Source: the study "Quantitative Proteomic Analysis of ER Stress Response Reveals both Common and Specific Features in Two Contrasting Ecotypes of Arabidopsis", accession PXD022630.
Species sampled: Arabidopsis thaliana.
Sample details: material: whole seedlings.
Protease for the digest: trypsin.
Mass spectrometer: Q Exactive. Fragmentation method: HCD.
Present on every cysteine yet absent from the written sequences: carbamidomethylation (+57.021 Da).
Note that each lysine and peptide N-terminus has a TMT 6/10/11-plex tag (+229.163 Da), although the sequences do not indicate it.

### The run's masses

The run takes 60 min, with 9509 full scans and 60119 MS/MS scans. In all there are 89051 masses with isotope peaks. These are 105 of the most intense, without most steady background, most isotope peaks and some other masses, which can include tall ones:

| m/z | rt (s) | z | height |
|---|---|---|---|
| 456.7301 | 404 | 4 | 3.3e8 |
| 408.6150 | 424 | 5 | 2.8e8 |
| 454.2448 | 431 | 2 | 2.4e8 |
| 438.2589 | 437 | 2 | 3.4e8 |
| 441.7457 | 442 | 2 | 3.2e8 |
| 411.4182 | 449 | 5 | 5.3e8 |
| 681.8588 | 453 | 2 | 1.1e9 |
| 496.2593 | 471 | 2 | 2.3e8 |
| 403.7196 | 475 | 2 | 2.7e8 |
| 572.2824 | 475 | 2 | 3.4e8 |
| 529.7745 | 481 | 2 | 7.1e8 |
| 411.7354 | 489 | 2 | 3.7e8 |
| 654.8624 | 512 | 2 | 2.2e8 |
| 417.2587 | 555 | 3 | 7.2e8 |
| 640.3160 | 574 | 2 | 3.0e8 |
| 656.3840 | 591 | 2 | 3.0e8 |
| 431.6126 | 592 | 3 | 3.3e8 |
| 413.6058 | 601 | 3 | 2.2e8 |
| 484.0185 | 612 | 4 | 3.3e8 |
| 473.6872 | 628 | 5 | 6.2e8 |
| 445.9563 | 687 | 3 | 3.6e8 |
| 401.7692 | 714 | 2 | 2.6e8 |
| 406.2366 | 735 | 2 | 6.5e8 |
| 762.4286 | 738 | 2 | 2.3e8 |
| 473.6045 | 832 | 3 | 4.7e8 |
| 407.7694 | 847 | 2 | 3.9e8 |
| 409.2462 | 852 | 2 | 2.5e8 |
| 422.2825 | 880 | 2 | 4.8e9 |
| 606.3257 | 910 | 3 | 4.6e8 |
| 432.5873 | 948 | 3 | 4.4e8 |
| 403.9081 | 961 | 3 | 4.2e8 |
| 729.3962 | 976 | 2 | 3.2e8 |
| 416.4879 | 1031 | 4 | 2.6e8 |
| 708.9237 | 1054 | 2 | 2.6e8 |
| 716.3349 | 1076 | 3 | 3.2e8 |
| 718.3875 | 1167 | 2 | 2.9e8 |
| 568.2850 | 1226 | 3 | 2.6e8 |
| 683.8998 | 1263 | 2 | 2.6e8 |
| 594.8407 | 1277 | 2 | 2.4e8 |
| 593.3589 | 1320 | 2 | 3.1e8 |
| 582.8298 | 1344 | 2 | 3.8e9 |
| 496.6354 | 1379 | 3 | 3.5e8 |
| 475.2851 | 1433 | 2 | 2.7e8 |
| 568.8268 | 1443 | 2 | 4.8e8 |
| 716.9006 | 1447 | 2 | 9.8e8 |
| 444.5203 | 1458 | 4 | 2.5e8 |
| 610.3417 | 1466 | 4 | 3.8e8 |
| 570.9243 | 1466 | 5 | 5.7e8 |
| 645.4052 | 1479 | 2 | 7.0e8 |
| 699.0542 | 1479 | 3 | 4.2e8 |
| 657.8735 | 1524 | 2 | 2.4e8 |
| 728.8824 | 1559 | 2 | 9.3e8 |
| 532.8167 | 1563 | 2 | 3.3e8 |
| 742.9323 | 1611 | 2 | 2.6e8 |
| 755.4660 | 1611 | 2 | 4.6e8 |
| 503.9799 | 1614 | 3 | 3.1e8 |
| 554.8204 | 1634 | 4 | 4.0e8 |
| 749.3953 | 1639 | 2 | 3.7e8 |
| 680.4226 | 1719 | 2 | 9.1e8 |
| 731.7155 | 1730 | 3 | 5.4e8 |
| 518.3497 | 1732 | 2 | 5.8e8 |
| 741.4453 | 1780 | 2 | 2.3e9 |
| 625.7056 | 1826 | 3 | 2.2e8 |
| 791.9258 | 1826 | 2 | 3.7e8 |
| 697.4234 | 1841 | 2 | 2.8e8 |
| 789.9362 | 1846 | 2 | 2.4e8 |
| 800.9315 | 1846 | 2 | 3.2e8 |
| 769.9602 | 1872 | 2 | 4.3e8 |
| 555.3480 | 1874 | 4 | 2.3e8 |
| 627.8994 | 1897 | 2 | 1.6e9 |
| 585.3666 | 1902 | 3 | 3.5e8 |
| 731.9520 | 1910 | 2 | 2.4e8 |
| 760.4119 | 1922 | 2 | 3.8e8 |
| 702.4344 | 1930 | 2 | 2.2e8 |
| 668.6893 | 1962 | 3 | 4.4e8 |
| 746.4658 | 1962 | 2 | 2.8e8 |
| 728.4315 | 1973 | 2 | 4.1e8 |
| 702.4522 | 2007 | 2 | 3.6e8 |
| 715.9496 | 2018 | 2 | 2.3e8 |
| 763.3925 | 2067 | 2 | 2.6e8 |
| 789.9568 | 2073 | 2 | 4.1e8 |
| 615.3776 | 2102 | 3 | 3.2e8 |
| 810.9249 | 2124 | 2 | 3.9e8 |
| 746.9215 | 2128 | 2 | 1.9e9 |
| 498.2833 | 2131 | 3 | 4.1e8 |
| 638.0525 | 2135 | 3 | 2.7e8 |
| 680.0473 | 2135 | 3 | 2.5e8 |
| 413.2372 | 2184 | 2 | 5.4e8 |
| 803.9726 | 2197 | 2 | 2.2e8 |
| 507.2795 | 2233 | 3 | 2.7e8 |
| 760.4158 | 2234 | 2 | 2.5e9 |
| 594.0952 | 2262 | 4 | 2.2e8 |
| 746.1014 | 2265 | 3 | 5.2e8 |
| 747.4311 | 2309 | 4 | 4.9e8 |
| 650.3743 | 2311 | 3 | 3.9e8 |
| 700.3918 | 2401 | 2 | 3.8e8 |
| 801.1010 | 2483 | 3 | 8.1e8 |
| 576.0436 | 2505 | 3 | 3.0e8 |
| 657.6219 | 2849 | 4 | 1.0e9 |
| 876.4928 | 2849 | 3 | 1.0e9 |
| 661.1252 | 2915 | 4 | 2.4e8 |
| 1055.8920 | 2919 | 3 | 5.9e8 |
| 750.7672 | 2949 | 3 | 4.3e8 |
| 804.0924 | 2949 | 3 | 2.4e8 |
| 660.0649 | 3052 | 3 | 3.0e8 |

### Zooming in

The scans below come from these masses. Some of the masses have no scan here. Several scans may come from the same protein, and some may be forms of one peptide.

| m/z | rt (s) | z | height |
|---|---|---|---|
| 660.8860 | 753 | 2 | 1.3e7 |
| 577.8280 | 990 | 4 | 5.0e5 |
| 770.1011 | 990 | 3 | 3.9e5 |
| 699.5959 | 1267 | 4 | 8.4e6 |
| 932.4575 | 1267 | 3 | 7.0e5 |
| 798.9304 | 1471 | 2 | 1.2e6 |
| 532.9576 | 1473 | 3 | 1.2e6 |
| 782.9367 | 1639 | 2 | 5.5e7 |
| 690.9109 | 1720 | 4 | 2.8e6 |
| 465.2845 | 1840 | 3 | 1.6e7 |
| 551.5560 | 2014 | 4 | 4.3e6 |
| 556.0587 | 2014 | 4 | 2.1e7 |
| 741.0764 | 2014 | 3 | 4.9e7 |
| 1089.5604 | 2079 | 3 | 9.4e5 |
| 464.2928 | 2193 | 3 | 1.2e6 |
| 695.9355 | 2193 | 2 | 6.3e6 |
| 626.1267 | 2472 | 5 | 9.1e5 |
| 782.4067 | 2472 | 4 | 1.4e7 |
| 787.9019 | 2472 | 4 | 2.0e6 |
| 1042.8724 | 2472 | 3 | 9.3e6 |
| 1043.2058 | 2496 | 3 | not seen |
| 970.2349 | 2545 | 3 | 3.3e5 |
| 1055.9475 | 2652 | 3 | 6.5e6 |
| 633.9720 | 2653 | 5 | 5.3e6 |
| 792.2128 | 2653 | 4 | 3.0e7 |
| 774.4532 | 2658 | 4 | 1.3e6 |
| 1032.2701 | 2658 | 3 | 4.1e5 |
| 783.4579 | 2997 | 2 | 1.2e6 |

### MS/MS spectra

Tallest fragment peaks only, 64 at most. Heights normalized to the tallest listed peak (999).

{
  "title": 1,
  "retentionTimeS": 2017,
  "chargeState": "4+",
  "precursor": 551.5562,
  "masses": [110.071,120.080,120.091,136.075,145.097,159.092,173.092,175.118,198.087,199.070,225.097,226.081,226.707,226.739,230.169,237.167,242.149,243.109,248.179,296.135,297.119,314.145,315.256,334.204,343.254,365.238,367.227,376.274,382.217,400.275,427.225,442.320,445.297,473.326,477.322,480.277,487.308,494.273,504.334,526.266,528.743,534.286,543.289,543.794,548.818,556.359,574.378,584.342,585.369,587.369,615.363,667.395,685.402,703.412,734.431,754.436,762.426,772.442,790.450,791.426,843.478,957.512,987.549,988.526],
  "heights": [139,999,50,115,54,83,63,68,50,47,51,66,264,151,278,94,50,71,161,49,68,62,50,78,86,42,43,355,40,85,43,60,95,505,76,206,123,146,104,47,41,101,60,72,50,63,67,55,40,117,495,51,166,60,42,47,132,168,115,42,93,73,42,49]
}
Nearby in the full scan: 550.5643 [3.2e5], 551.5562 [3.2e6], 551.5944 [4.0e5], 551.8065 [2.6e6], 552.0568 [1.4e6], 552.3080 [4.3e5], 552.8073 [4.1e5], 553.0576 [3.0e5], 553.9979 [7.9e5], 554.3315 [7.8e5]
Rank 1: no confident match

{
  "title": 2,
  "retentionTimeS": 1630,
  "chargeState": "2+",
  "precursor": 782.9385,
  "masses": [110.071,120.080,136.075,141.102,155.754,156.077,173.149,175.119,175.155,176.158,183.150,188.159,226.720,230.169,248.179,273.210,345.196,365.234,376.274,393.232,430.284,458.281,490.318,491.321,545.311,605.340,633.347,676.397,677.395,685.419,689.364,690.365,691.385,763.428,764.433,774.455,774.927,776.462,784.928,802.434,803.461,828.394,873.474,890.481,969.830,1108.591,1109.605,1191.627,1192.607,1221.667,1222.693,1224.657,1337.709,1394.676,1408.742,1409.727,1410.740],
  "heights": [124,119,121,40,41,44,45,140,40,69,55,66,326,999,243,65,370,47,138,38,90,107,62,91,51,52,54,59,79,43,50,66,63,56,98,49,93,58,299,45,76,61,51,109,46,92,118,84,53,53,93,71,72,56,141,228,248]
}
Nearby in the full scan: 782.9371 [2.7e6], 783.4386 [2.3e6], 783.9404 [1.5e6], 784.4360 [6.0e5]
Rank 1: DISSGLSWNK
P(correct): 99%
Ion assignments:
| m/z | ion |
|---|---|
| 230.169 | intact tag |
| 345.196 | b(1) |
| 376.274 | y(1) |
| 430.284 | a(2) |
| 458.281 | b(2) |
| 490.318 | y(2) |
| 545.311 | b(3) |
| 676.397 | y(3) |
| 689.364 | b(5) |
| 763.428 | y(4) |

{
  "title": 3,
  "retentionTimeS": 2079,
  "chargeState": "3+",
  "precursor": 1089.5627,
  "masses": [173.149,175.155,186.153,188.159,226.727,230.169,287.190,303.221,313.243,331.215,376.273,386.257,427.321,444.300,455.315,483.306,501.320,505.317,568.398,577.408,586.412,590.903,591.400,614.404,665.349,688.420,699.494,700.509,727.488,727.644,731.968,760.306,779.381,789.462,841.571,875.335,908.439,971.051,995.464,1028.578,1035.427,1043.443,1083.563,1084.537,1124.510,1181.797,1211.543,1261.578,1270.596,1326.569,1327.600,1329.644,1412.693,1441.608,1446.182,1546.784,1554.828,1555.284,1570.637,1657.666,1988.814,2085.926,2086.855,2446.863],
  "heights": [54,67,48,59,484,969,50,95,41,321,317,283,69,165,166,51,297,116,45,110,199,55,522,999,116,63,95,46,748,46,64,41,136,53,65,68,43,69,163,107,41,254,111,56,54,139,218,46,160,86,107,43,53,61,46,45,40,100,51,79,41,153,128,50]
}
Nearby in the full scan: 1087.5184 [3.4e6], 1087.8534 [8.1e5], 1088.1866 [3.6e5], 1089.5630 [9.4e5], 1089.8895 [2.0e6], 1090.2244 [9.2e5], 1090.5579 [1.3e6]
Rank 1: TLGLIPKPPSFSEDDSESENCEK
P(correct): 90%
Ion assignments:
| m/z | ion |
|---|---|
| 230.169 | intact tag |
| 303.221 | a(1) |
| 331.215 | b(1) |
| 376.273 | y(1) |
| 427.321 | internal-PK-CO |
| 444.300 | b(2) |
| 455.315 | internal-PK |
| 483.306 | b(3)-H2O |
| 501.320 | b(3) |
| 505.317 | y(2) |
| 568.398 | internal-IPK |
| 586.412 | a(4) |
| 591.400 | b(7)²⁺ |
| 614.404 | b(4) |
| 665.349 | y(3) |
| 699.494 | a(5) |
| 700.509 | a(5) M+1 |
| 727.488 | b(5) |
| 731.968 | b(10)²⁺ |
| 779.381 | y(4) |
| 908.439 | y(5) |
| 971.051 | b(14)²⁺ |
| 995.464 | y(6) |
| 1028.578 | b(15)²⁺ |
| 1043.443 | y(16)²⁺ |
| 1083.563 | p-H2O³⁺ |
| 1124.510 | y(7) |
| 1181.797 | b(7) |
| 1211.543 | y(8) |
| 1261.578 | y(18)-H2O²⁺ |
| 1270.596 | y(18)²⁺ |
| 1326.569 | y(9) |
| 1441.608 | y(10) |
| 1446.182 | b(22)²⁺ |
| 1570.637 | y(11) |
| 1657.666 | y(12) |
| 1988.814 | y(15) |

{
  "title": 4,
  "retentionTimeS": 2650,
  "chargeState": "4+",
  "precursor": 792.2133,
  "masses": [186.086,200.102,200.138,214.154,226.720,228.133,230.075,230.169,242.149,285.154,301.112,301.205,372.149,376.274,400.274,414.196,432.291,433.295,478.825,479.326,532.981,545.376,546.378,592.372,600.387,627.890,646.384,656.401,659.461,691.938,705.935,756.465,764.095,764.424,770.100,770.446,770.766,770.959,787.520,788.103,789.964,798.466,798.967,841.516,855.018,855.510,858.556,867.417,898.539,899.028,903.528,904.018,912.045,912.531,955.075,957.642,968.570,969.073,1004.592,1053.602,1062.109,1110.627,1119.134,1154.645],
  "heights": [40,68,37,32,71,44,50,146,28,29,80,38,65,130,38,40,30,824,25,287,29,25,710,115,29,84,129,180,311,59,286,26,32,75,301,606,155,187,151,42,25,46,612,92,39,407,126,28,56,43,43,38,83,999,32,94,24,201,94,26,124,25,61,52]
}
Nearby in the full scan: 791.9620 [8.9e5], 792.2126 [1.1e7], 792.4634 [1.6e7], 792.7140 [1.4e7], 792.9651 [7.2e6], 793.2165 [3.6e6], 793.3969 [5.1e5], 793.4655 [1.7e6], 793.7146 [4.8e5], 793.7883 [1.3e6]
Rank 1: AVSIKPEAGVEGLNIADNAAQLIGK
P(correct): 99%
Ion assignments:
| m/z | ion |
|---|---|
| 186.086 | internal-NA |
| 200.102 | internal-AQ |
| 200.138 | internal-LN-CO |
| 214.154 | internal-QL-CO |
| 228.133 | internal-LN |
| 230.075 | internal-DN |
| 230.169 | intact tag |
| 242.149 | internal-QL |
| 285.154 | internal-GLN |
| 301.112 | internal-ADN |
| 301.205 | b(1) |
| 372.149 | internal-ADNA |
| 376.274 | y(1) |
| 400.274 | b(2) |
| 414.196 | internal-EGLN |
| 433.295 | y(2) |
| 479.326 | b(5)²⁺ |
| 546.378 | y(3) |
| 592.372 | b(7)²⁺ |
| 600.387 | b(4) |
| 627.890 | b(8)²⁺ |
| 656.401 | b(9)²⁺ |
| 659.461 | y(4) |
| 705.935 | b(10)²⁺ |
| 787.520 | y(5) |
| 789.964 | b(12)-H2O²⁺ |
| 798.967 | b(12)²⁺ |
| 855.510 | b(13)²⁺ |
| 858.556 | y(6) |
| 903.528 | b(14)-H2O²⁺ |
| 904.018 | b(14)-NH3²⁺ |
| 912.531 | b(14)²⁺ |
| 957.642 | b(5) |
| 969.073 | b(15)²⁺ |
| 1004.592 | b(16)²⁺ |
| 1062.109 | b(17)²⁺ |
| 1119.134 | b(18)²⁺ |
| 1154.645 | b(19)²⁺ |

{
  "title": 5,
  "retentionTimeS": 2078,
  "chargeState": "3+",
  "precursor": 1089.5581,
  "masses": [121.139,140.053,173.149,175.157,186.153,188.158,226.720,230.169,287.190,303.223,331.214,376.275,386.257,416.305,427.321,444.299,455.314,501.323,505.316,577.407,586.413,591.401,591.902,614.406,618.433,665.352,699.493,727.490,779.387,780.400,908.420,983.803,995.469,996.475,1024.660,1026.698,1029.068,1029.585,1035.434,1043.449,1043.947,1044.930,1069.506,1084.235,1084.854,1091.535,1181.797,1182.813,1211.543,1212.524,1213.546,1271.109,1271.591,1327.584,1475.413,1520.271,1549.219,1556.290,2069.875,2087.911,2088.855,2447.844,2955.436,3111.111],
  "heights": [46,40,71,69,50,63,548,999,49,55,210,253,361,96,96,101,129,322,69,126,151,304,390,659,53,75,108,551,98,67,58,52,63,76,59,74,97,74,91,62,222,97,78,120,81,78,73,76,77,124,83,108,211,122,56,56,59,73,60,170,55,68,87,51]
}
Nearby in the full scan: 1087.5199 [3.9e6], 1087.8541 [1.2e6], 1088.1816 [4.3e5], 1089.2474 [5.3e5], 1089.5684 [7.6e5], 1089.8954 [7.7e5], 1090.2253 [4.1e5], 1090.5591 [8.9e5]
The same precursor as scan 3 and at about the same time. Recurring here: scan 3's y(1), y(2), y(3), y(4), y(5), y(6), y(8) and y(16)²⁺.
Rank 1: TLGLIPKPPSFSEDDSESENCEK
P(correct): 99%
Ion assignments:
| m/z | ion |
|---|---|
| 230.169 | intact tag |
| 303.223 | a(1) |
| 331.214 | b(1) |
| 376.275 | y(1) |
| 416.305 | a(2) |
| 444.299 | b(2) |
| 501.323 | b(3) |
| 505.316 | y(2) |
| 586.413 | a(4) |
| 591.401 | b(7)²⁺ |
| 591.902 | b(7)²⁺ M+1 |
| 614.406 | b(4) |
| 665.352 | y(3) |
| 699.493 | a(5) |
| 727.490 | b(5) |
| 779.387 | y(4) |
| 780.400 | y(4) M+1 |
| 908.420 | y(5) |
| 995.469 | y(6) |
| 996.475 | y(6) M+1 |
| 1043.449 | y(16)²⁺ |
| 1181.797 | b(7) |
| 1182.813 | b(7) M+1 |
| 1211.543 | y(8) |
| 1213.546 | y(17)-NH3²⁺ |

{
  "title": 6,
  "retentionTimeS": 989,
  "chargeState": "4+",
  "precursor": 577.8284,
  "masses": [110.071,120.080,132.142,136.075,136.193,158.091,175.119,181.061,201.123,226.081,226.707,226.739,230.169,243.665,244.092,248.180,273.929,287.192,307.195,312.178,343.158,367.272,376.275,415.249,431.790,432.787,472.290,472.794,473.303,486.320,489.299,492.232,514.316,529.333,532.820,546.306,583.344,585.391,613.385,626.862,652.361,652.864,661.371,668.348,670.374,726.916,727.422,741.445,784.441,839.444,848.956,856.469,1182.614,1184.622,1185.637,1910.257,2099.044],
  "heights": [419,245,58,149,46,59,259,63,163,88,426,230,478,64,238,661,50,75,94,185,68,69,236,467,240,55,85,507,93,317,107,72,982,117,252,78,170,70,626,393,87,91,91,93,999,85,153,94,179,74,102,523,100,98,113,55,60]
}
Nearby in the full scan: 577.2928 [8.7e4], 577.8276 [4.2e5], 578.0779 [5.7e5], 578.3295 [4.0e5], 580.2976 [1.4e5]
Rank 1: GQVVQDISSTSDEKK
P(correct): 99%
Ion assignments:
| m/z | ion |
|---|---|
| 201.123 | internal-IS |
| 230.169 | intact tag |
| 244.092 | internal-QD |
| 287.192 | b(1) |
| 343.158 | internal-VQD |
| 367.272 | y(2)²⁺ |
| 376.275 | y(1) |
| 415.249 | b(2) |
| 431.790 | y(3)²⁺ |
| 486.320 | a(3) |
| 489.299 | y(4)²⁺ |
| 514.316 | b(3) |
| 532.820 | y(5)²⁺ |
| 583.344 | y(6)²⁺ |
| 585.391 | a(4) |
| 613.385 | b(4) |
| 626.862 | y(7)²⁺ |
| 661.371 | y(8)-H2O²⁺ |
| 670.374 | y(8)²⁺ |
| 726.916 | y(9)²⁺ |
| 741.445 | b(5) |
| 784.441 | y(10)²⁺ |
| 839.444 | b(6)-NH3 |
| 856.469 | b(6) |

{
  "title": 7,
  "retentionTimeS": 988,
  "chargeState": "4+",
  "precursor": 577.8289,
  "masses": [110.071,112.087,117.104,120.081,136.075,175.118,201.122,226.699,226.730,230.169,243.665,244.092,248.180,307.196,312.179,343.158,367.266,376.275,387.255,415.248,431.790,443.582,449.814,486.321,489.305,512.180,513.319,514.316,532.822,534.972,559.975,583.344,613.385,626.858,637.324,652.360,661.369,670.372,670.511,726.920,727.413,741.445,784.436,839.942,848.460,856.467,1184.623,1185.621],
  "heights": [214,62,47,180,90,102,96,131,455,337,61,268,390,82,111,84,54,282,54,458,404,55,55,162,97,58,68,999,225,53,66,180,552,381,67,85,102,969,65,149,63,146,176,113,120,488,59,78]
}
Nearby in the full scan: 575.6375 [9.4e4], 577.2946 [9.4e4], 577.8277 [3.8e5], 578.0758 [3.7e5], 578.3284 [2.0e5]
Same precursor as scan 6 and at about the same time. The peaks in common include that scan's y(3)²⁺, y(4)²⁺, y(5)²⁺, y(6)²⁺, y(7)²⁺, y(8)²⁺, y(9)²⁺ and y(10)²⁺.
Rank 1: GQVVQDISSTSDEKK
P(correct): 99%
Ion assignments:
| m/z | ion |
|---|---|
| 201.122 | internal-IS |
| 230.169 | intact tag |
| 244.092 | internal-QD |
| 343.158 | internal-VQD |
| 367.266 | y(2)²⁺ |
| 376.275 | y(1) |
| 387.255 | a(2) |
| 415.248 | b(2) |
| 431.790 | y(3)²⁺ |
| 486.321 | a(3) |
| 489.305 | y(4)²⁺ |
| 514.316 | b(3) |
| 532.822 | y(5)²⁺ |
| 583.344 | y(6)²⁺ |
| 613.385 | b(4) |
| 626.858 | y(7)²⁺ |
| 661.369 | y(8)-H2O²⁺ |
| 670.372 | y(8)²⁺ |
| 726.920 | y(9)²⁺ |
| 727.413 | y(9)²⁺ M+1 |
| 741.445 | b(5) |
| 784.436 | y(10)²⁺ |
| 839.942 | y(11)-NH3²⁺ |
| 848.460 | y(11)²⁺ |
| 856.467 | b(6) |

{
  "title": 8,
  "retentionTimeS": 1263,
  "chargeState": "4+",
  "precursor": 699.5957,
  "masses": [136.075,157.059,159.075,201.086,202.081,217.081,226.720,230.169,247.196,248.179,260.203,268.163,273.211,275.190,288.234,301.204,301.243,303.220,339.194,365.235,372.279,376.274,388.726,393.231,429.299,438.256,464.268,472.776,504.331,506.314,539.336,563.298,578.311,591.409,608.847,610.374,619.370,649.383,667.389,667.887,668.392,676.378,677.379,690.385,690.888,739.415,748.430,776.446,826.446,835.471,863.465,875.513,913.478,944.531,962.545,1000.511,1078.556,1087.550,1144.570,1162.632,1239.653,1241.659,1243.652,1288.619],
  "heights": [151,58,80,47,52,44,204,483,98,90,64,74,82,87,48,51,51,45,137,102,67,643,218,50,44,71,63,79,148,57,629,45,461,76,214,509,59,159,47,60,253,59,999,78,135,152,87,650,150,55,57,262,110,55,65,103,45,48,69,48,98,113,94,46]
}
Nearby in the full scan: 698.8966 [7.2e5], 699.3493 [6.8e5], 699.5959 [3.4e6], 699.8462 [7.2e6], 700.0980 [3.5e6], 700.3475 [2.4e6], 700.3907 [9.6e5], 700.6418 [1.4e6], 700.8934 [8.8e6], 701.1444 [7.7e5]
Rank 1: AYNVVVSAEGSNSGSGSSSSEAYK
P(correct): 99%
Ion assignments:
| m/z | ion |
|---|---|
| 136.075 | immonium Y |
| 159.075 | internal-SA |
| 201.086 | internal-AE |
| 202.081 | internal-SN |
| 217.081 | internal-SE |
| 230.169 | intact tag |
| 273.211 | a(1) |
| 301.204 | b(1) |
| 376.274 | y(1) |
| 464.268 | b(2) |
| 539.336 | y(2) |
| 578.311 | b(3) |
| 610.374 | y(3) |
| 649.383 | a(4) |
| 677.379 | b(4) |
| 739.415 | y(4) |
| 776.446 | b(5) |
| 826.446 | y(5) |
| 875.513 | b(6) |
| 913.478 | y(6) |
| 944.531 | b(7)-H2O |
| 962.545 | b(7) |
| 1000.511 | y(7) |
| 1087.550 | y(8) |
| 1144.570 | y(9) |
| 1162.632 | b(9) |
| 1288.619 | y(11) |

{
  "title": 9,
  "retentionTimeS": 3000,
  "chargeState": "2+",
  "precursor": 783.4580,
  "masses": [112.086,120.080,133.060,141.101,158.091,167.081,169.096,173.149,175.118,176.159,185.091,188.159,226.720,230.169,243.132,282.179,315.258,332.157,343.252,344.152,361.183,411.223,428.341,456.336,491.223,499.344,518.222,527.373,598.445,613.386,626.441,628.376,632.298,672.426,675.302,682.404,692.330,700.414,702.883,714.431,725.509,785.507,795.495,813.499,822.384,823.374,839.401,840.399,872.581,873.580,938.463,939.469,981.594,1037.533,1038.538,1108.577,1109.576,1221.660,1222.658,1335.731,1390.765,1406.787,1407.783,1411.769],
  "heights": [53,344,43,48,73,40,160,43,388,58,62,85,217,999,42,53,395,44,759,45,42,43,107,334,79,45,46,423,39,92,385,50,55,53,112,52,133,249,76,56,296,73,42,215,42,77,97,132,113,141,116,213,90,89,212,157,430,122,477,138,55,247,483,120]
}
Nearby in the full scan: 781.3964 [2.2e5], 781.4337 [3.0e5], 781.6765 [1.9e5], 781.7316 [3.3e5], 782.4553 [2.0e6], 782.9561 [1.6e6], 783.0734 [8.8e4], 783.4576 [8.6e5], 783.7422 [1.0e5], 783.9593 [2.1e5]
Rank 1: LIAVVFPSFGER picked at isotope +2
P(correct): 99%
Ion assignments:
| m/z | ion |
|---|---|
| 112.086 | immonium R-NH3 |
| 120.080 | immonium F |
| 158.091 | y(1)-NH3 |
| 167.081 | internal-PS-H2O |
| 175.118 | y(1) |
| 185.091 | internal-PS |
| 230.169 | intact tag |
| 315.258 | a(1) |
| 332.157 | internal-FPS |
| 343.252 | b(1) |
| 344.152 | y(3)-NH3 |
| 361.183 | y(3) |
| 428.341 | a(2) |
| 456.336 | b(2) |
| 491.223 | y(4)-NH3 |
| 518.222 | internal-PSFGE |
| 527.373 | b(3) |
| 598.445 | a(4) |
| 626.441 | b(4) |
| 675.302 | y(6)-NH3 |
| 692.330 | y(6) |
| 725.509 | b(5) |
| 822.384 | y(7)-NH3 |
| 823.374 | y(7)-NH3 M+1 |
| 839.401 | y(7) |
| 840.399 | y(7) M+1 |
| 872.581 | b(6) |
| 873.580 | b(6) M+1 |
| 938.463 | y(8) |
| 939.469 | y(8) M+1 |
| 1037.533 | y(9) |
| 1038.538 | y(9) M+1 |
| 1108.577 | y(10) |
| 1109.576 | y(10) M+1 |
| 1221.660 | y(11) |
| 1222.658 | y(11) M+1 |

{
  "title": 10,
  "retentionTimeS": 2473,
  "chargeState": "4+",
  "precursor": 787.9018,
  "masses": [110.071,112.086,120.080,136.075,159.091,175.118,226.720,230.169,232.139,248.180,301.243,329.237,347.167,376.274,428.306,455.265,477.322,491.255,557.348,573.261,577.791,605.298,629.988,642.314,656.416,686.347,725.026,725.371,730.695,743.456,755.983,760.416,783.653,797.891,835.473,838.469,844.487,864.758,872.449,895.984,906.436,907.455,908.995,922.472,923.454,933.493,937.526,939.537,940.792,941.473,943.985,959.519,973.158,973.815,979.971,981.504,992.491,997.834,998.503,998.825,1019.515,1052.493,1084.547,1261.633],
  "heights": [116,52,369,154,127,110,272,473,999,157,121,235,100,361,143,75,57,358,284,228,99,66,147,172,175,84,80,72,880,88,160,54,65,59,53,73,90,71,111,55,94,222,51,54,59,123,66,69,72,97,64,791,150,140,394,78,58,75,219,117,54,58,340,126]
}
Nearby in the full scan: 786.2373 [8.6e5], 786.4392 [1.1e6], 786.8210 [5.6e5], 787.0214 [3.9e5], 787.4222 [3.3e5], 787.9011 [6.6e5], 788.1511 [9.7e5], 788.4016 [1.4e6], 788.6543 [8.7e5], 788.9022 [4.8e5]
Rank 1: no confident match

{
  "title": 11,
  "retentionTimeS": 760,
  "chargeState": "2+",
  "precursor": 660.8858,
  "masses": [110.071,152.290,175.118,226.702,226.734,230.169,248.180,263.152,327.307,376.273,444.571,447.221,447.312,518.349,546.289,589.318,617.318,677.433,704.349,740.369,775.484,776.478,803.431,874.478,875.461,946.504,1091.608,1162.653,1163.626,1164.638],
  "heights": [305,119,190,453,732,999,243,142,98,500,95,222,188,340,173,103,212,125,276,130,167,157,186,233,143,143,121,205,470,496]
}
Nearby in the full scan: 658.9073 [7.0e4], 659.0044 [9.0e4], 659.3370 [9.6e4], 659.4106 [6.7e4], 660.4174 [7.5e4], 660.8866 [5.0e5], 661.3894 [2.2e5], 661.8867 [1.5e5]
Rank 1: GCVASVAAK
P(correct): 99%
Ion assignments:
| m/z | ion |
|---|---|
| 230.169 | intact tag |
| 376.273 | y(1) |
| 447.221 | b(2) |
| 447.312 | y(2) |
| 518.349 | y(3) |
| 546.289 | b(3) |
| 617.318 | b(4) |
| 704.349 | b(5) |
| 775.484 | y(6) |
| 776.478 | y(6) M+1 |
| 803.431 | b(6) |

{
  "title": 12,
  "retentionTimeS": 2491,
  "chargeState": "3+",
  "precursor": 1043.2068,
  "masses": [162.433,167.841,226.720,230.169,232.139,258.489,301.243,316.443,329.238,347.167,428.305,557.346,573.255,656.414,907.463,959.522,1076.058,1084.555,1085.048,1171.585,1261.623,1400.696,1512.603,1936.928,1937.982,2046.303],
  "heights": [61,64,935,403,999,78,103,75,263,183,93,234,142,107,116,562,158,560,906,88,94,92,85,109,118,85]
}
Rank 1: VVEVSTDPSAPSRPVDELFSVIPEDGR picked at isotope +1
P(correct): 90%
Ion assignments:
| m/z | ion |
|---|---|
| 230.169 | intact tag |
| 232.139 | y(2) |
| 301.243 | a(1) |
| 329.238 | b(1) |
| 347.167 | y(3) |
| 428.305 | b(2) |
| 557.346 | b(3) |
| 573.255 | y(5) |
| 656.414 | b(4) |
| 959.522 | b(7) |
| 1084.555 | y(20)²⁺ |
| 1085.048 | y(20)²⁺ M+1 |
| 1171.585 | b(20)²⁺ |
| 1261.623 | y(11) |

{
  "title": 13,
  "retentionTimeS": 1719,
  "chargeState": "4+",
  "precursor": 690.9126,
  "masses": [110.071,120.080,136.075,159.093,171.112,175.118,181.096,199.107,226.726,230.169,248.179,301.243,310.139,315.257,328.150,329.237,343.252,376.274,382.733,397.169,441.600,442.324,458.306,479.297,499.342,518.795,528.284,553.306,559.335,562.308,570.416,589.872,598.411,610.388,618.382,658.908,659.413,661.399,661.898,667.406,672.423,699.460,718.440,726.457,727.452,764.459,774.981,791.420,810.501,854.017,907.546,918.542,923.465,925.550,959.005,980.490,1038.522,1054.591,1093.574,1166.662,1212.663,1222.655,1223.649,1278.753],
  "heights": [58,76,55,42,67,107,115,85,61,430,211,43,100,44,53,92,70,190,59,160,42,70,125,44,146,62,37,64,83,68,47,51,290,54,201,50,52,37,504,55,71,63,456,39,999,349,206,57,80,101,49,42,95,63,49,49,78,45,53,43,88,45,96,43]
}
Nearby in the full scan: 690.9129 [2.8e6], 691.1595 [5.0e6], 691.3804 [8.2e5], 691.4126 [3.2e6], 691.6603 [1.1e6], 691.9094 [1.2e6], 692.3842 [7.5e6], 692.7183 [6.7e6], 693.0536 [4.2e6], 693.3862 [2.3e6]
Rank 1: VIGVEPTESAILSGGKPGPHK
P(correct): 90%
Ion assignments:
| m/z | ion |
|---|---|
| 110.071 | immonium H |
| 171.112 | internal-IG |
| 181.096 | internal-PT-H2O |
| 199.107 | internal-PT |
| 230.169 | intact tag |
| 301.243 | a(1) |
| 310.139 | internal-EPT-H2O |
| 328.150 | internal-EPT |
| 329.237 | b(1) |
| 376.274 | y(1) |
| 382.733 | y(5)²⁺ |
| 441.600 | y(9)³⁺ |
| 442.324 | b(2) |
| 479.297 | y(10)³⁺ |
| 499.342 | b(3) |
| 559.335 | internal-SGGK |
| 570.416 | a(4) |
| 589.872 | y(7)²⁺ |
| 598.411 | b(4) |
| 610.388 | y(3) |
| 618.382 | y(8)²⁺ |
| 661.898 | y(9)²⁺ |
| 667.406 | y(4) |
| 699.460 | a(5) |
| 718.440 | y(10)²⁺ |
| 727.452 | b(5) |
| 764.459 | y(5) |
| 774.981 | y(11)²⁺ |
| 810.501 | y(12)²⁺ |
| 854.017 | y(13)²⁺ |
| 907.546 | b(7)-H2O |
| 918.542 | y(14)²⁺ |
| 925.550 | b(7) |
| 1054.591 | b(8) |
| 1212.663 | b(10) |

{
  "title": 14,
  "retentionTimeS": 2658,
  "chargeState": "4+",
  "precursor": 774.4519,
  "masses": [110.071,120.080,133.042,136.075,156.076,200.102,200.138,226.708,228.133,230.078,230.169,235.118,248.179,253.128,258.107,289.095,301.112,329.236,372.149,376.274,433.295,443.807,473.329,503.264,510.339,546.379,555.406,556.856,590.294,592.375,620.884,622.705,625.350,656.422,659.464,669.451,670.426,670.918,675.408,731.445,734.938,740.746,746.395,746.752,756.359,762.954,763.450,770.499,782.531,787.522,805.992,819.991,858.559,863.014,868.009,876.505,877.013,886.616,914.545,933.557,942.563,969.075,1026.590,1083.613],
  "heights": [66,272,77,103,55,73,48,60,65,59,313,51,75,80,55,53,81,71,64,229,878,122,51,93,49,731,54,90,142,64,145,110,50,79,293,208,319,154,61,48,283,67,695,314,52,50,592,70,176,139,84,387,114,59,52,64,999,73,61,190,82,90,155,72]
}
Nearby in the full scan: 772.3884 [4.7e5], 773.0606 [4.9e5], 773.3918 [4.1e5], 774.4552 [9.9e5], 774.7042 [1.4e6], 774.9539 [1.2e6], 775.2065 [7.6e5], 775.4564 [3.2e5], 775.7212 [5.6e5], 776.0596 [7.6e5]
Against scan 4, this peptide measures about 71.05 Da lighter. The peaks in common include scan 4's y(1), y(2), y(3), y(4), y(5) and y(6). Moved by the same mass, divided by the ion's charge: scan 4's b(2) to 329.236 (b(1) here), b(5) to 886.616 (b(4) here), b(5)²⁺ to 443.807 (b(4)²⁺ here), b(7)²⁺ to 556.856 (b(6)²⁺ here), b(8)²⁺ to 592.375 (b(7)²⁺ here).
Rank 1: VSIKPEAGVEGLNIADNAAQLIGK
P(correct): 99%
Ion assignments:
| m/z | ion |
|---|---|
| 200.102 | internal-AQ |
| 200.138 | internal-LN-CO |
| 228.133 | internal-LN |
| 230.078 | internal-DN |
| 230.169 | intact tag |
| 258.107 | internal-EAG |
| 301.112 | internal-ADN |
| 329.236 | b(1) |
| 372.149 | internal-ADNA |
| 376.274 | y(1) |
| 433.295 | y(2) |
| 443.807 | b(4)²⁺ |
| 546.379 | y(3) |
| 556.856 | b(6)²⁺ |
| 592.375 | b(7)²⁺ |
| 620.884 | b(8)²⁺ |
| 659.464 | y(4) |
| 670.426 | b(9)²⁺ |
| 670.918 | b(9)²⁺ M+1 |
| 734.938 | b(10)²⁺ |
| 763.450 | b(11)²⁺ |
| 770.499 | y(5)-NH3 |
| 787.522 | y(5) |
| 819.991 | b(12)²⁺ |
| 858.559 | y(6) |
| 868.009 | b(13)-H2O²⁺ |
| 877.013 | b(13)²⁺ |
| 886.616 | b(4) |
| 933.557 | b(14)²⁺ |
| 969.075 | b(15)²⁺ |
| 1026.590 | b(16)²⁺ |
| 1083.613 | b(17)²⁺ |

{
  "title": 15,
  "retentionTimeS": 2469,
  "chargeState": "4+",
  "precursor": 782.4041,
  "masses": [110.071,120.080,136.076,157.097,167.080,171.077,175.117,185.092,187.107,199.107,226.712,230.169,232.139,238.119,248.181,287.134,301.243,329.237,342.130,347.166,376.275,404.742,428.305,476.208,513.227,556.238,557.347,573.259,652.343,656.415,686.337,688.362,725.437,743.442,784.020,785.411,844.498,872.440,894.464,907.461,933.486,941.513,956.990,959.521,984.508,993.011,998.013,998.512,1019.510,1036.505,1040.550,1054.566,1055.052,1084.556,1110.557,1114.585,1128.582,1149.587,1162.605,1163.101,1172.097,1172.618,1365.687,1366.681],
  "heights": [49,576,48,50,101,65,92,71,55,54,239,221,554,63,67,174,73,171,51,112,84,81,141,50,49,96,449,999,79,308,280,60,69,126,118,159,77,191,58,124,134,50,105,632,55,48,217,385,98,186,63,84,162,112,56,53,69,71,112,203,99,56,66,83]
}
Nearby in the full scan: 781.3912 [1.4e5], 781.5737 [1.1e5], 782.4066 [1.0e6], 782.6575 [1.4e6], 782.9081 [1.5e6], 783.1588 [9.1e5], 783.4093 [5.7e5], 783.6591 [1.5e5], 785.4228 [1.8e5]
Rank 1: VVEVSTDPSAPSRPVDELFSVIPEDGR
P(correct): 99%
Ion assignments:
| m/z | ion |
|---|---|
| 120.080 | immonium F |
| 157.097 | internal-PS-CO |
| 167.080 | internal-PS-H2O |
| 175.117 | y(1) |
| 185.092 | internal-PS |
| 187.107 | internal-VS |
| 230.169 | intact tag |
| 232.139 | y(2) |
| 287.134 | y(5)²⁺ |
| 301.243 | a(1) |
| 329.237 | b(1) |
| 342.130 | internal-PED |
| 347.166 | y(3) |
| 428.305 | b(2) |
| 476.208 | y(4) |
| 556.238 | y(5)-NH3 |
| 557.347 | b(3) |
| 573.259 | y(5) |
| 652.343 | internal-PSRPVD |
| 656.415 | b(4) |
| 686.337 | y(6) |
| 725.437 | b(5)-H2O |
| 743.442 | b(5) |
| 785.411 | y(7) |
| 844.498 | b(6) |
| 872.440 | y(8) |
| 933.486 | b(16)²⁺ |
| 941.513 | b(7)-H2O |
| 956.990 | y(17)²⁺ |
| 959.521 | b(7) |
| 998.013 | b(17)²⁺ |
| 998.512 | b(17)²⁺ M+1 |
| 1019.510 | y(9) |
| 1084.556 | y(20)²⁺ |
| 1114.585 | y(10)-H2O |
| 1162.605 | b(20)-H2O²⁺ |
| 1163.101 | b(20)-NH3²⁺ |

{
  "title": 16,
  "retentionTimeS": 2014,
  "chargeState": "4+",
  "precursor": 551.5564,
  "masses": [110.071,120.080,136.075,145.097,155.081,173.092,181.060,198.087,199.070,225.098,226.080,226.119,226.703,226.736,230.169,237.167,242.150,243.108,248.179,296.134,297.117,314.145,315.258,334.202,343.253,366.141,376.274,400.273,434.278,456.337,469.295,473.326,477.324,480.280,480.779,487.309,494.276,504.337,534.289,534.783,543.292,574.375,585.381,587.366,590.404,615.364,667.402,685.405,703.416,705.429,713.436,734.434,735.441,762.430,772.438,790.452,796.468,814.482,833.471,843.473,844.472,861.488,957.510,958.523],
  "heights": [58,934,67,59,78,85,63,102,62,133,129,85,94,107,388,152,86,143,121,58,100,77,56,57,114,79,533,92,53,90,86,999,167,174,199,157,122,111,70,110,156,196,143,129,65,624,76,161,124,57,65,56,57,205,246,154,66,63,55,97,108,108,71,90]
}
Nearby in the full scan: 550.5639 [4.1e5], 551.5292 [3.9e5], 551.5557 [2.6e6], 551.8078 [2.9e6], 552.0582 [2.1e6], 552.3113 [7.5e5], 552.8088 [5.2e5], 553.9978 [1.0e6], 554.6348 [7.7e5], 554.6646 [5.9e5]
Rank 1: LGSQFAT[-18.0106]AIQNASETPK
P(correct): 60%
Alternative assignments: LGSQFATAIQNAS[-18.0106]ETPK - 15%; LGSQFATAIQNASE[-18.0106]TPK - 10%; anything else - 15%
Localization is not certain.
Ion assignments for the first candidate:
| m/z | ion |
|---|---|
| 120.080 | immonium F |
| 155.081 | internal-AT[-18.0106] |
| 226.119 | internal-AT[-18.0106]A |
| 230.169 | intact tag |
| 237.167 | y(2)²⁺ |
| 242.150 | internal-IQ |
| 243.108 | internal-QN |
| 314.145 | internal-QNA |
| 315.258 | a(1) |
| 343.253 | b(1) |
| 376.274 | y(1) |
| 400.273 | b(2) |
| 469.295 | b(3)-H2O |
| 473.326 | y(2) |
| 487.309 | b(3) |
| 543.292 | y(8)-H2O²⁺ |
| 574.375 | y(3) |
| 587.366 | a(4) |
| 615.364 | b(4) |
| 685.405 | y(4)-H2O |
| 703.416 | y(4) |
| 734.434 | a(5) |
| 762.430 | b(5) |
| 772.438 | y(5)-H2O |
| 790.452 | y(5) |
| 833.471 | b(6) |
| 843.473 | y(6)-H2O |
| 861.488 | y(6) |
| 957.510 | y(7)-H2O |

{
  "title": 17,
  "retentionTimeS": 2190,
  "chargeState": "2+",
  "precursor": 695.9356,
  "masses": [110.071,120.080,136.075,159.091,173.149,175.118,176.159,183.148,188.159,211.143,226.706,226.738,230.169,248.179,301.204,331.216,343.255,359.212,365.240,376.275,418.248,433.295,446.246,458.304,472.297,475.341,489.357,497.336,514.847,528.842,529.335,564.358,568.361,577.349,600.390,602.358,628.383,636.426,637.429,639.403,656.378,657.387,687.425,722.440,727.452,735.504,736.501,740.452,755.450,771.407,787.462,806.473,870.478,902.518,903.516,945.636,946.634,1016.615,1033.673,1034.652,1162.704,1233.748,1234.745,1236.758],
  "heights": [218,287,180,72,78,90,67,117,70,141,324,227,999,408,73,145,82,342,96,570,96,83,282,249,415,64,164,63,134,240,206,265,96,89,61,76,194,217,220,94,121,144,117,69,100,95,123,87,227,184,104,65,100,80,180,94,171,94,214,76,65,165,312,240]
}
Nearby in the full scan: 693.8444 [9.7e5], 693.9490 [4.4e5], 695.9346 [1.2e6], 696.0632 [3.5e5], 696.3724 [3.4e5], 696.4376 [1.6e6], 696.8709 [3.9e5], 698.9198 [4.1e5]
Rank 1: ESPIVFLK
P(correct): 99%
Ion assignments:
| m/z | ion |
|---|---|
| 120.080 | immonium F |
| 230.169 | intact tag |
| 331.216 | a(1) |
| 359.212 | b(1) |
| 376.275 | y(1) |
| 418.248 | a(2) |
| 446.246 | b(2) |
| 489.357 | y(2) |
| 628.383 | a(4) |
| 636.426 | y(3) |
| 656.378 | b(4) |
| 687.425 | p-NH3²⁺ |
| 727.452 | a(5) |
| 735.504 | y(4) |
| 755.450 | b(5) |
| 902.518 | b(6) |
| 945.636 | y(6) |

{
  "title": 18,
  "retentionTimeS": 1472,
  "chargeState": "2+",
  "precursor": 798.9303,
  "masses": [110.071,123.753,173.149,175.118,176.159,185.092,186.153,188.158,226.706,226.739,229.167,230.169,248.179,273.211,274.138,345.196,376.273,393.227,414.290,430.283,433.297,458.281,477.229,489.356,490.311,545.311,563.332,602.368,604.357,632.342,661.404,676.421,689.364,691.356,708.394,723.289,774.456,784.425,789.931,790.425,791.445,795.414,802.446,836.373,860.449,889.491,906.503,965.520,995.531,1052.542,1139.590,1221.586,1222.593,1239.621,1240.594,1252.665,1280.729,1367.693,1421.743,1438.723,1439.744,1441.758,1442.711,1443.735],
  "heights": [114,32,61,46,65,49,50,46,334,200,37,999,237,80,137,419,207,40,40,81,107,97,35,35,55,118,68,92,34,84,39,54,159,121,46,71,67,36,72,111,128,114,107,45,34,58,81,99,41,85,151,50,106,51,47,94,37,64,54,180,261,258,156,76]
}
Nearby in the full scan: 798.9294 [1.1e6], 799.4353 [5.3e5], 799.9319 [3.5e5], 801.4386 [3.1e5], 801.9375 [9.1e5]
Against scan 2, this peptide measures about 31.98 Da heavier. Recurring here: that scan's b(1), b(2), b(3), b(5), y(1) and y(2). Shifted by that mass: that scan's y(3) to 708.394, y(4) to 795.414.
Rank 1: DISSGLSW[+31.9898]NK
P(correct): 90%
Ion assignments:
| m/z | ion |
|---|---|
| 230.169 | intact tag |
| 345.196 | b(1) |
| 376.273 | y(1) |
| 430.283 | a(2) |
| 458.281 | b(2) |
| 490.311 | y(2) |
| 545.311 | b(3) |
| 632.342 | b(4) |
| 689.364 | b(5) |
| 691.356 | y(3)-NH3 |
| 708.394 | y(3) |
| 774.456 | a(6) |
| 784.425 | b(6)-H2O |
| 789.931 | p-H2O²⁺ |
| 790.425 | p-NH3²⁺ |
| 795.414 | y(4) |
| 802.446 | b(6) |
| 965.520 | y(6) |
| 1052.542 | y(7) |
| 1139.590 | y(8) |
| 1221.586 | b(9) |
| 1252.665 | y(9) |

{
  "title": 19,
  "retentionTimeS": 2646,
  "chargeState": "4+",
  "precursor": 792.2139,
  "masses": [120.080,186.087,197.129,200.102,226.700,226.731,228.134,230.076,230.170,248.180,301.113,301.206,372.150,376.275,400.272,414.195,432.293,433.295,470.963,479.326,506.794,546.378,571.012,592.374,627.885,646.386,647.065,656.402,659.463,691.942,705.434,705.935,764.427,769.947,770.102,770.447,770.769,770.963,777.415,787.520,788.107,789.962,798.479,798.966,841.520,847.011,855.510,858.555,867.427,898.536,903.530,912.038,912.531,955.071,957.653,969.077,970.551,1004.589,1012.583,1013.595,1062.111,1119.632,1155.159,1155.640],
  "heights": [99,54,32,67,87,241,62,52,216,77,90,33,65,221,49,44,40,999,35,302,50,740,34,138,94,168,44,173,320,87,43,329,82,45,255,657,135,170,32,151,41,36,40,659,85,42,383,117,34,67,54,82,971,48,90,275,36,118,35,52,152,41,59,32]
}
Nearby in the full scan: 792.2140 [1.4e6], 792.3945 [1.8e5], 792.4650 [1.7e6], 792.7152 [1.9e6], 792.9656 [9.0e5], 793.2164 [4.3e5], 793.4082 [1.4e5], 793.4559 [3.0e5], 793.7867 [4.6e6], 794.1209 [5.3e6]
Same precursor as scan 4 and at about the same time. Recurring here: scan 4's b(16)²⁺, b(17)²⁺, y(1), y(2), y(3), y(4), y(5) and y(6).
Rank 1: AVSIKPEAGVEGLNIADNAAQLIGK
P(correct): 99%
Ion assignments:
| m/z | ion |
|---|---|
| 186.087 | internal-NA |
| 200.102 | internal-AQ |
| 228.134 | internal-LN |
| 230.076 | internal-DN |
| 230.170 | intact tag |
| 301.113 | internal-ADN |
| 301.206 | b(1) |
| 372.150 | internal-ADNA |
| 376.275 | y(1) |
| 400.272 | b(2) |
| 414.195 | internal-EGLN |
| 433.295 | y(2) |
| 479.326 | b(5)²⁺ |
| 546.378 | y(3) |
| 592.374 | b(7)²⁺ |
| 627.885 | b(8)²⁺ |
| 656.402 | b(9)²⁺ |
| 659.463 | y(4) |
| 705.935 | b(10)²⁺ |
| 787.520 | y(5) |
| 789.962 | b(12)-H2O²⁺ |
| 798.966 | b(12)²⁺ |
| 855.510 | b(13)²⁺ |
| 858.555 | y(6) |
| 903.530 | b(14)-H2O²⁺ |
| 912.531 | b(14)²⁺ |
| 957.653 | b(5) |
| 969.077 | b(15)²⁺ |
| 1004.589 | b(16)²⁺ |
| 1062.111 | b(17)²⁺ |

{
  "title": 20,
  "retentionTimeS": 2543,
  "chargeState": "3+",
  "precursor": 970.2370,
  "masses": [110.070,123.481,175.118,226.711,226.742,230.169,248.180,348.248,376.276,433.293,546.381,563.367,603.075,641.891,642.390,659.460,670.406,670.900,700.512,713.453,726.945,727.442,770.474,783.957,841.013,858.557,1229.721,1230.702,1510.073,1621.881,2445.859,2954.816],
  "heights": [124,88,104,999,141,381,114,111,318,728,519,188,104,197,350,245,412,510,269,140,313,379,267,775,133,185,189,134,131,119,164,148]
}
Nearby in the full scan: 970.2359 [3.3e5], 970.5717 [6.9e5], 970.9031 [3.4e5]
Compared with scan 14, the neutral mass is about 186.09 Da lighter. Recurring here: that scan's y(1), y(2), y(3), y(4) and y(6). Moved by the same mass, divided by the ion's charge: that scan's b(4) to 700.512 (b(2) here), b(10)²⁺ to 641.891 (b(8)²⁺ here), b(11)²⁺ to 670.406 (b(9)²⁺ here), b(12)²⁺ to 726.945 (b(10)²⁺ here), b(13)²⁺ to 783.957 (b(11)²⁺ here).
Rank 1: IKPEAGVEGLNIADNAAQLIGK
P(correct): 99%
Ion assignments:
| m/z | ion |
|---|---|
| 230.169 | intact tag |
| 376.276 | y(1) |
| 433.293 | y(2) |
| 546.381 | y(3) |
| 641.891 | b(8)²⁺ |
| 659.460 | y(4) |
| 670.406 | b(9)²⁺ |
| 670.900 | b(9)²⁺ M+1 |
| 700.512 | b(2) |
| 726.945 | b(10)²⁺ |
| 727.442 | b(10)²⁺ M+1 |
| 783.957 | b(11)²⁺ |
| 858.557 | y(6) |
| 1229.721 | y(10) |

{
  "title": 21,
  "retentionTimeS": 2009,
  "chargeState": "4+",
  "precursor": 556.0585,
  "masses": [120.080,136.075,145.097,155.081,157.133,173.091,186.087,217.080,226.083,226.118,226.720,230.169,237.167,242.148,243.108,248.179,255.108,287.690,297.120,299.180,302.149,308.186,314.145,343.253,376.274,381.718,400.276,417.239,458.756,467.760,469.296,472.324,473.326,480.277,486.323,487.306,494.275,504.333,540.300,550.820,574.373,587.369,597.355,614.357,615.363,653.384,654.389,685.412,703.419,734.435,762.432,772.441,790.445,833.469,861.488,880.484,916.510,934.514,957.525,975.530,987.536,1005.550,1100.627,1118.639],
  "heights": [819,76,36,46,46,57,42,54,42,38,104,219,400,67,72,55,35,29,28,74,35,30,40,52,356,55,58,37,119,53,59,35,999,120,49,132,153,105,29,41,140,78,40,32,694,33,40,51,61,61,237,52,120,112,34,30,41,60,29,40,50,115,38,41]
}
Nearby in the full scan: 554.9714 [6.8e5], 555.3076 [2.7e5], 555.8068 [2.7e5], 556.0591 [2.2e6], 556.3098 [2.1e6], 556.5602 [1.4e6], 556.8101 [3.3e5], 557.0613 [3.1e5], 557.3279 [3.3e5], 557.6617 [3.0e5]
Rank 1: LGSQFATAIQNASETPK
P(correct): 99%
Ion assignments:
| m/z | ion |
|---|---|
| 120.080 | immonium F |
| 145.097 | internal-AT-CO |
| 155.081 | internal-AT-H2O |
| 173.091 | internal-AT |
| 186.087 | internal-NA |
| 217.080 | internal-SE |
| 230.169 | intact tag |
| 237.167 | y(2)²⁺ |
| 242.148 | internal-IQ |
| 243.108 | internal-QN |
| 287.690 | y(3)²⁺ |
| 314.145 | internal-QNA |
| 343.253 | b(1) |
| 376.274 | y(1) |
| 400.276 | b(2) |
| 469.296 | b(3)-H2O |
| 473.326 | y(2) |
| 487.306 | b(3) |
| 574.373 | y(3) |
| 587.369 | a(4) |
| 597.355 | b(4)-H2O |
| 615.363 | b(4) |
| 685.412 | y(4)-H2O |
| 703.419 | y(4) |
| 734.435 | a(5) |
| 762.432 | b(5) |
| 772.441 | y(5)-H2O |
| 790.445 | y(5) |
| 833.469 | b(6) |
| 861.488 | y(6) |
| 916.510 | b(7)-H2O |
| 934.514 | b(7) |
| 957.525 | y(7)-H2O |
| 975.530 | y(7) |
| 987.536 | b(8)-H2O |
| 1005.550 | b(8) |
| 1100.627 | b(9)-H2O |
| 1118.639 | b(9) |

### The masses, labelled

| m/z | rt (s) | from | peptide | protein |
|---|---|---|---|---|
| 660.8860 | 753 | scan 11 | GCVASVAAK | OASB |
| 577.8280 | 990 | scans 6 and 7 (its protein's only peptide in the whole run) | GQVVQDISSTSDEKK | BFA1 (rests on one peptide) |
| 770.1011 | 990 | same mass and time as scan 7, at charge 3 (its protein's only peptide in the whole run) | GQVVQDISSTSDEKK | BFA1 (rests on one peptide) |
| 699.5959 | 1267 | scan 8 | AYNVVVSAEGSNSGSGSSSSEAYK | PTAC16 |
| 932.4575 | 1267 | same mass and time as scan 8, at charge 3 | AYNVVVSAEGSNSGSGSSSSEAYK | PTAC16 |
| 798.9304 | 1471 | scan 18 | DISSGLSW[+31.9898]NK | PTAC16 |
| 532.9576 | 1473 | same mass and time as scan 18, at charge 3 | DISSGLSW[+31.9898]NK | PTAC16 |
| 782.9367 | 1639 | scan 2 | DISSGLSWNK | PTAC16 |
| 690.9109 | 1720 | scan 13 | VIGVEPTESAILSGGKPGPHK | OASB |
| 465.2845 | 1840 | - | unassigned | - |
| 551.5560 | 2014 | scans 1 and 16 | LGSQFAT[-18.0106]AIQNASETPK (site uncertain) | PTAC16 |
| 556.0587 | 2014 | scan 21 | LGSQFATAIQNASETPK | PTAC16 |
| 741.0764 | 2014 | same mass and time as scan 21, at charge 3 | LGSQFATAIQNASETPK | PTAC16 |
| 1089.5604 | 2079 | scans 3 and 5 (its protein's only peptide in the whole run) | TLGLIPKPPSFSEDDSESENCEK | BIO2 (rests on one peptide) |
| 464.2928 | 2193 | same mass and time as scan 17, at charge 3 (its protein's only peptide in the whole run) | ESPIVFLK | LCB1 (rests on one peptide) |
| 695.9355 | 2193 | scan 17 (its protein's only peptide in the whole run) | ESPIVFLK | LCB1 (rests on one peptide) |
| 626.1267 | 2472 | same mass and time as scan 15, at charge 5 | VVEVSTDPSAPSRPVDELFSVIPEDGR | PTAC16 |
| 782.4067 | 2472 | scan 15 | VVEVSTDPSAPSRPVDELFSVIPEDGR | PTAC16 |
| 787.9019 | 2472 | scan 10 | unassigned | - |
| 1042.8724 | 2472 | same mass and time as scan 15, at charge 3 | VVEVSTDPSAPSRPVDELFSVIPEDGR | PTAC16 |
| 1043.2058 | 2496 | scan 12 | VVEVSTDPSAPSRPVDELFSVIPEDGR picked at isotope +1 | PTAC16 |
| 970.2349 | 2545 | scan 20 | IKPEAGVEGLNIADNAAQLIGK | OASB |
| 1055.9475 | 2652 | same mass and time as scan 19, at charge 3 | AVSIKPEAGVEGLNIADNAAQLIGK | OASB |
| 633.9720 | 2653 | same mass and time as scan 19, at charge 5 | AVSIKPEAGVEGLNIADNAAQLIGK | OASB |
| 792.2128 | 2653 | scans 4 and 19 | AVSIKPEAGVEGLNIADNAAQLIGK | OASB |
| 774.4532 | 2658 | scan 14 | VSIKPEAGVEGLNIADNAAQLIGK | OASB |
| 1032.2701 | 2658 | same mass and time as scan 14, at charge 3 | VSIKPEAGVEGLNIADNAAQLIGK | OASB |
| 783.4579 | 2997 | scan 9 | LIAVVFPSFGER picked at isotope +2 | OASB (or a close relative) |

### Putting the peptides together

- Scans 2, 8, 12, 15, 16, 18 and 21: 4 peptides of Protein PLASTID TRANSCRIPTIONALLY ACTIVE 16, chloroplastic (PTAC16, Q9STF2). These scans cover residues 272-295, 319-345 and 420-446 of its 510 residues.
- Scans 4, 9, 11, 13, 14, 19 and 20: 6 peptides of Cysteine synthase, chloroplastic/chromoplastic (OASB, P47999). These scans cover residues 61-85, 97-105, 272-292 and 360-371 of its 392 residues. 1 of the peptides could also come from a close relative.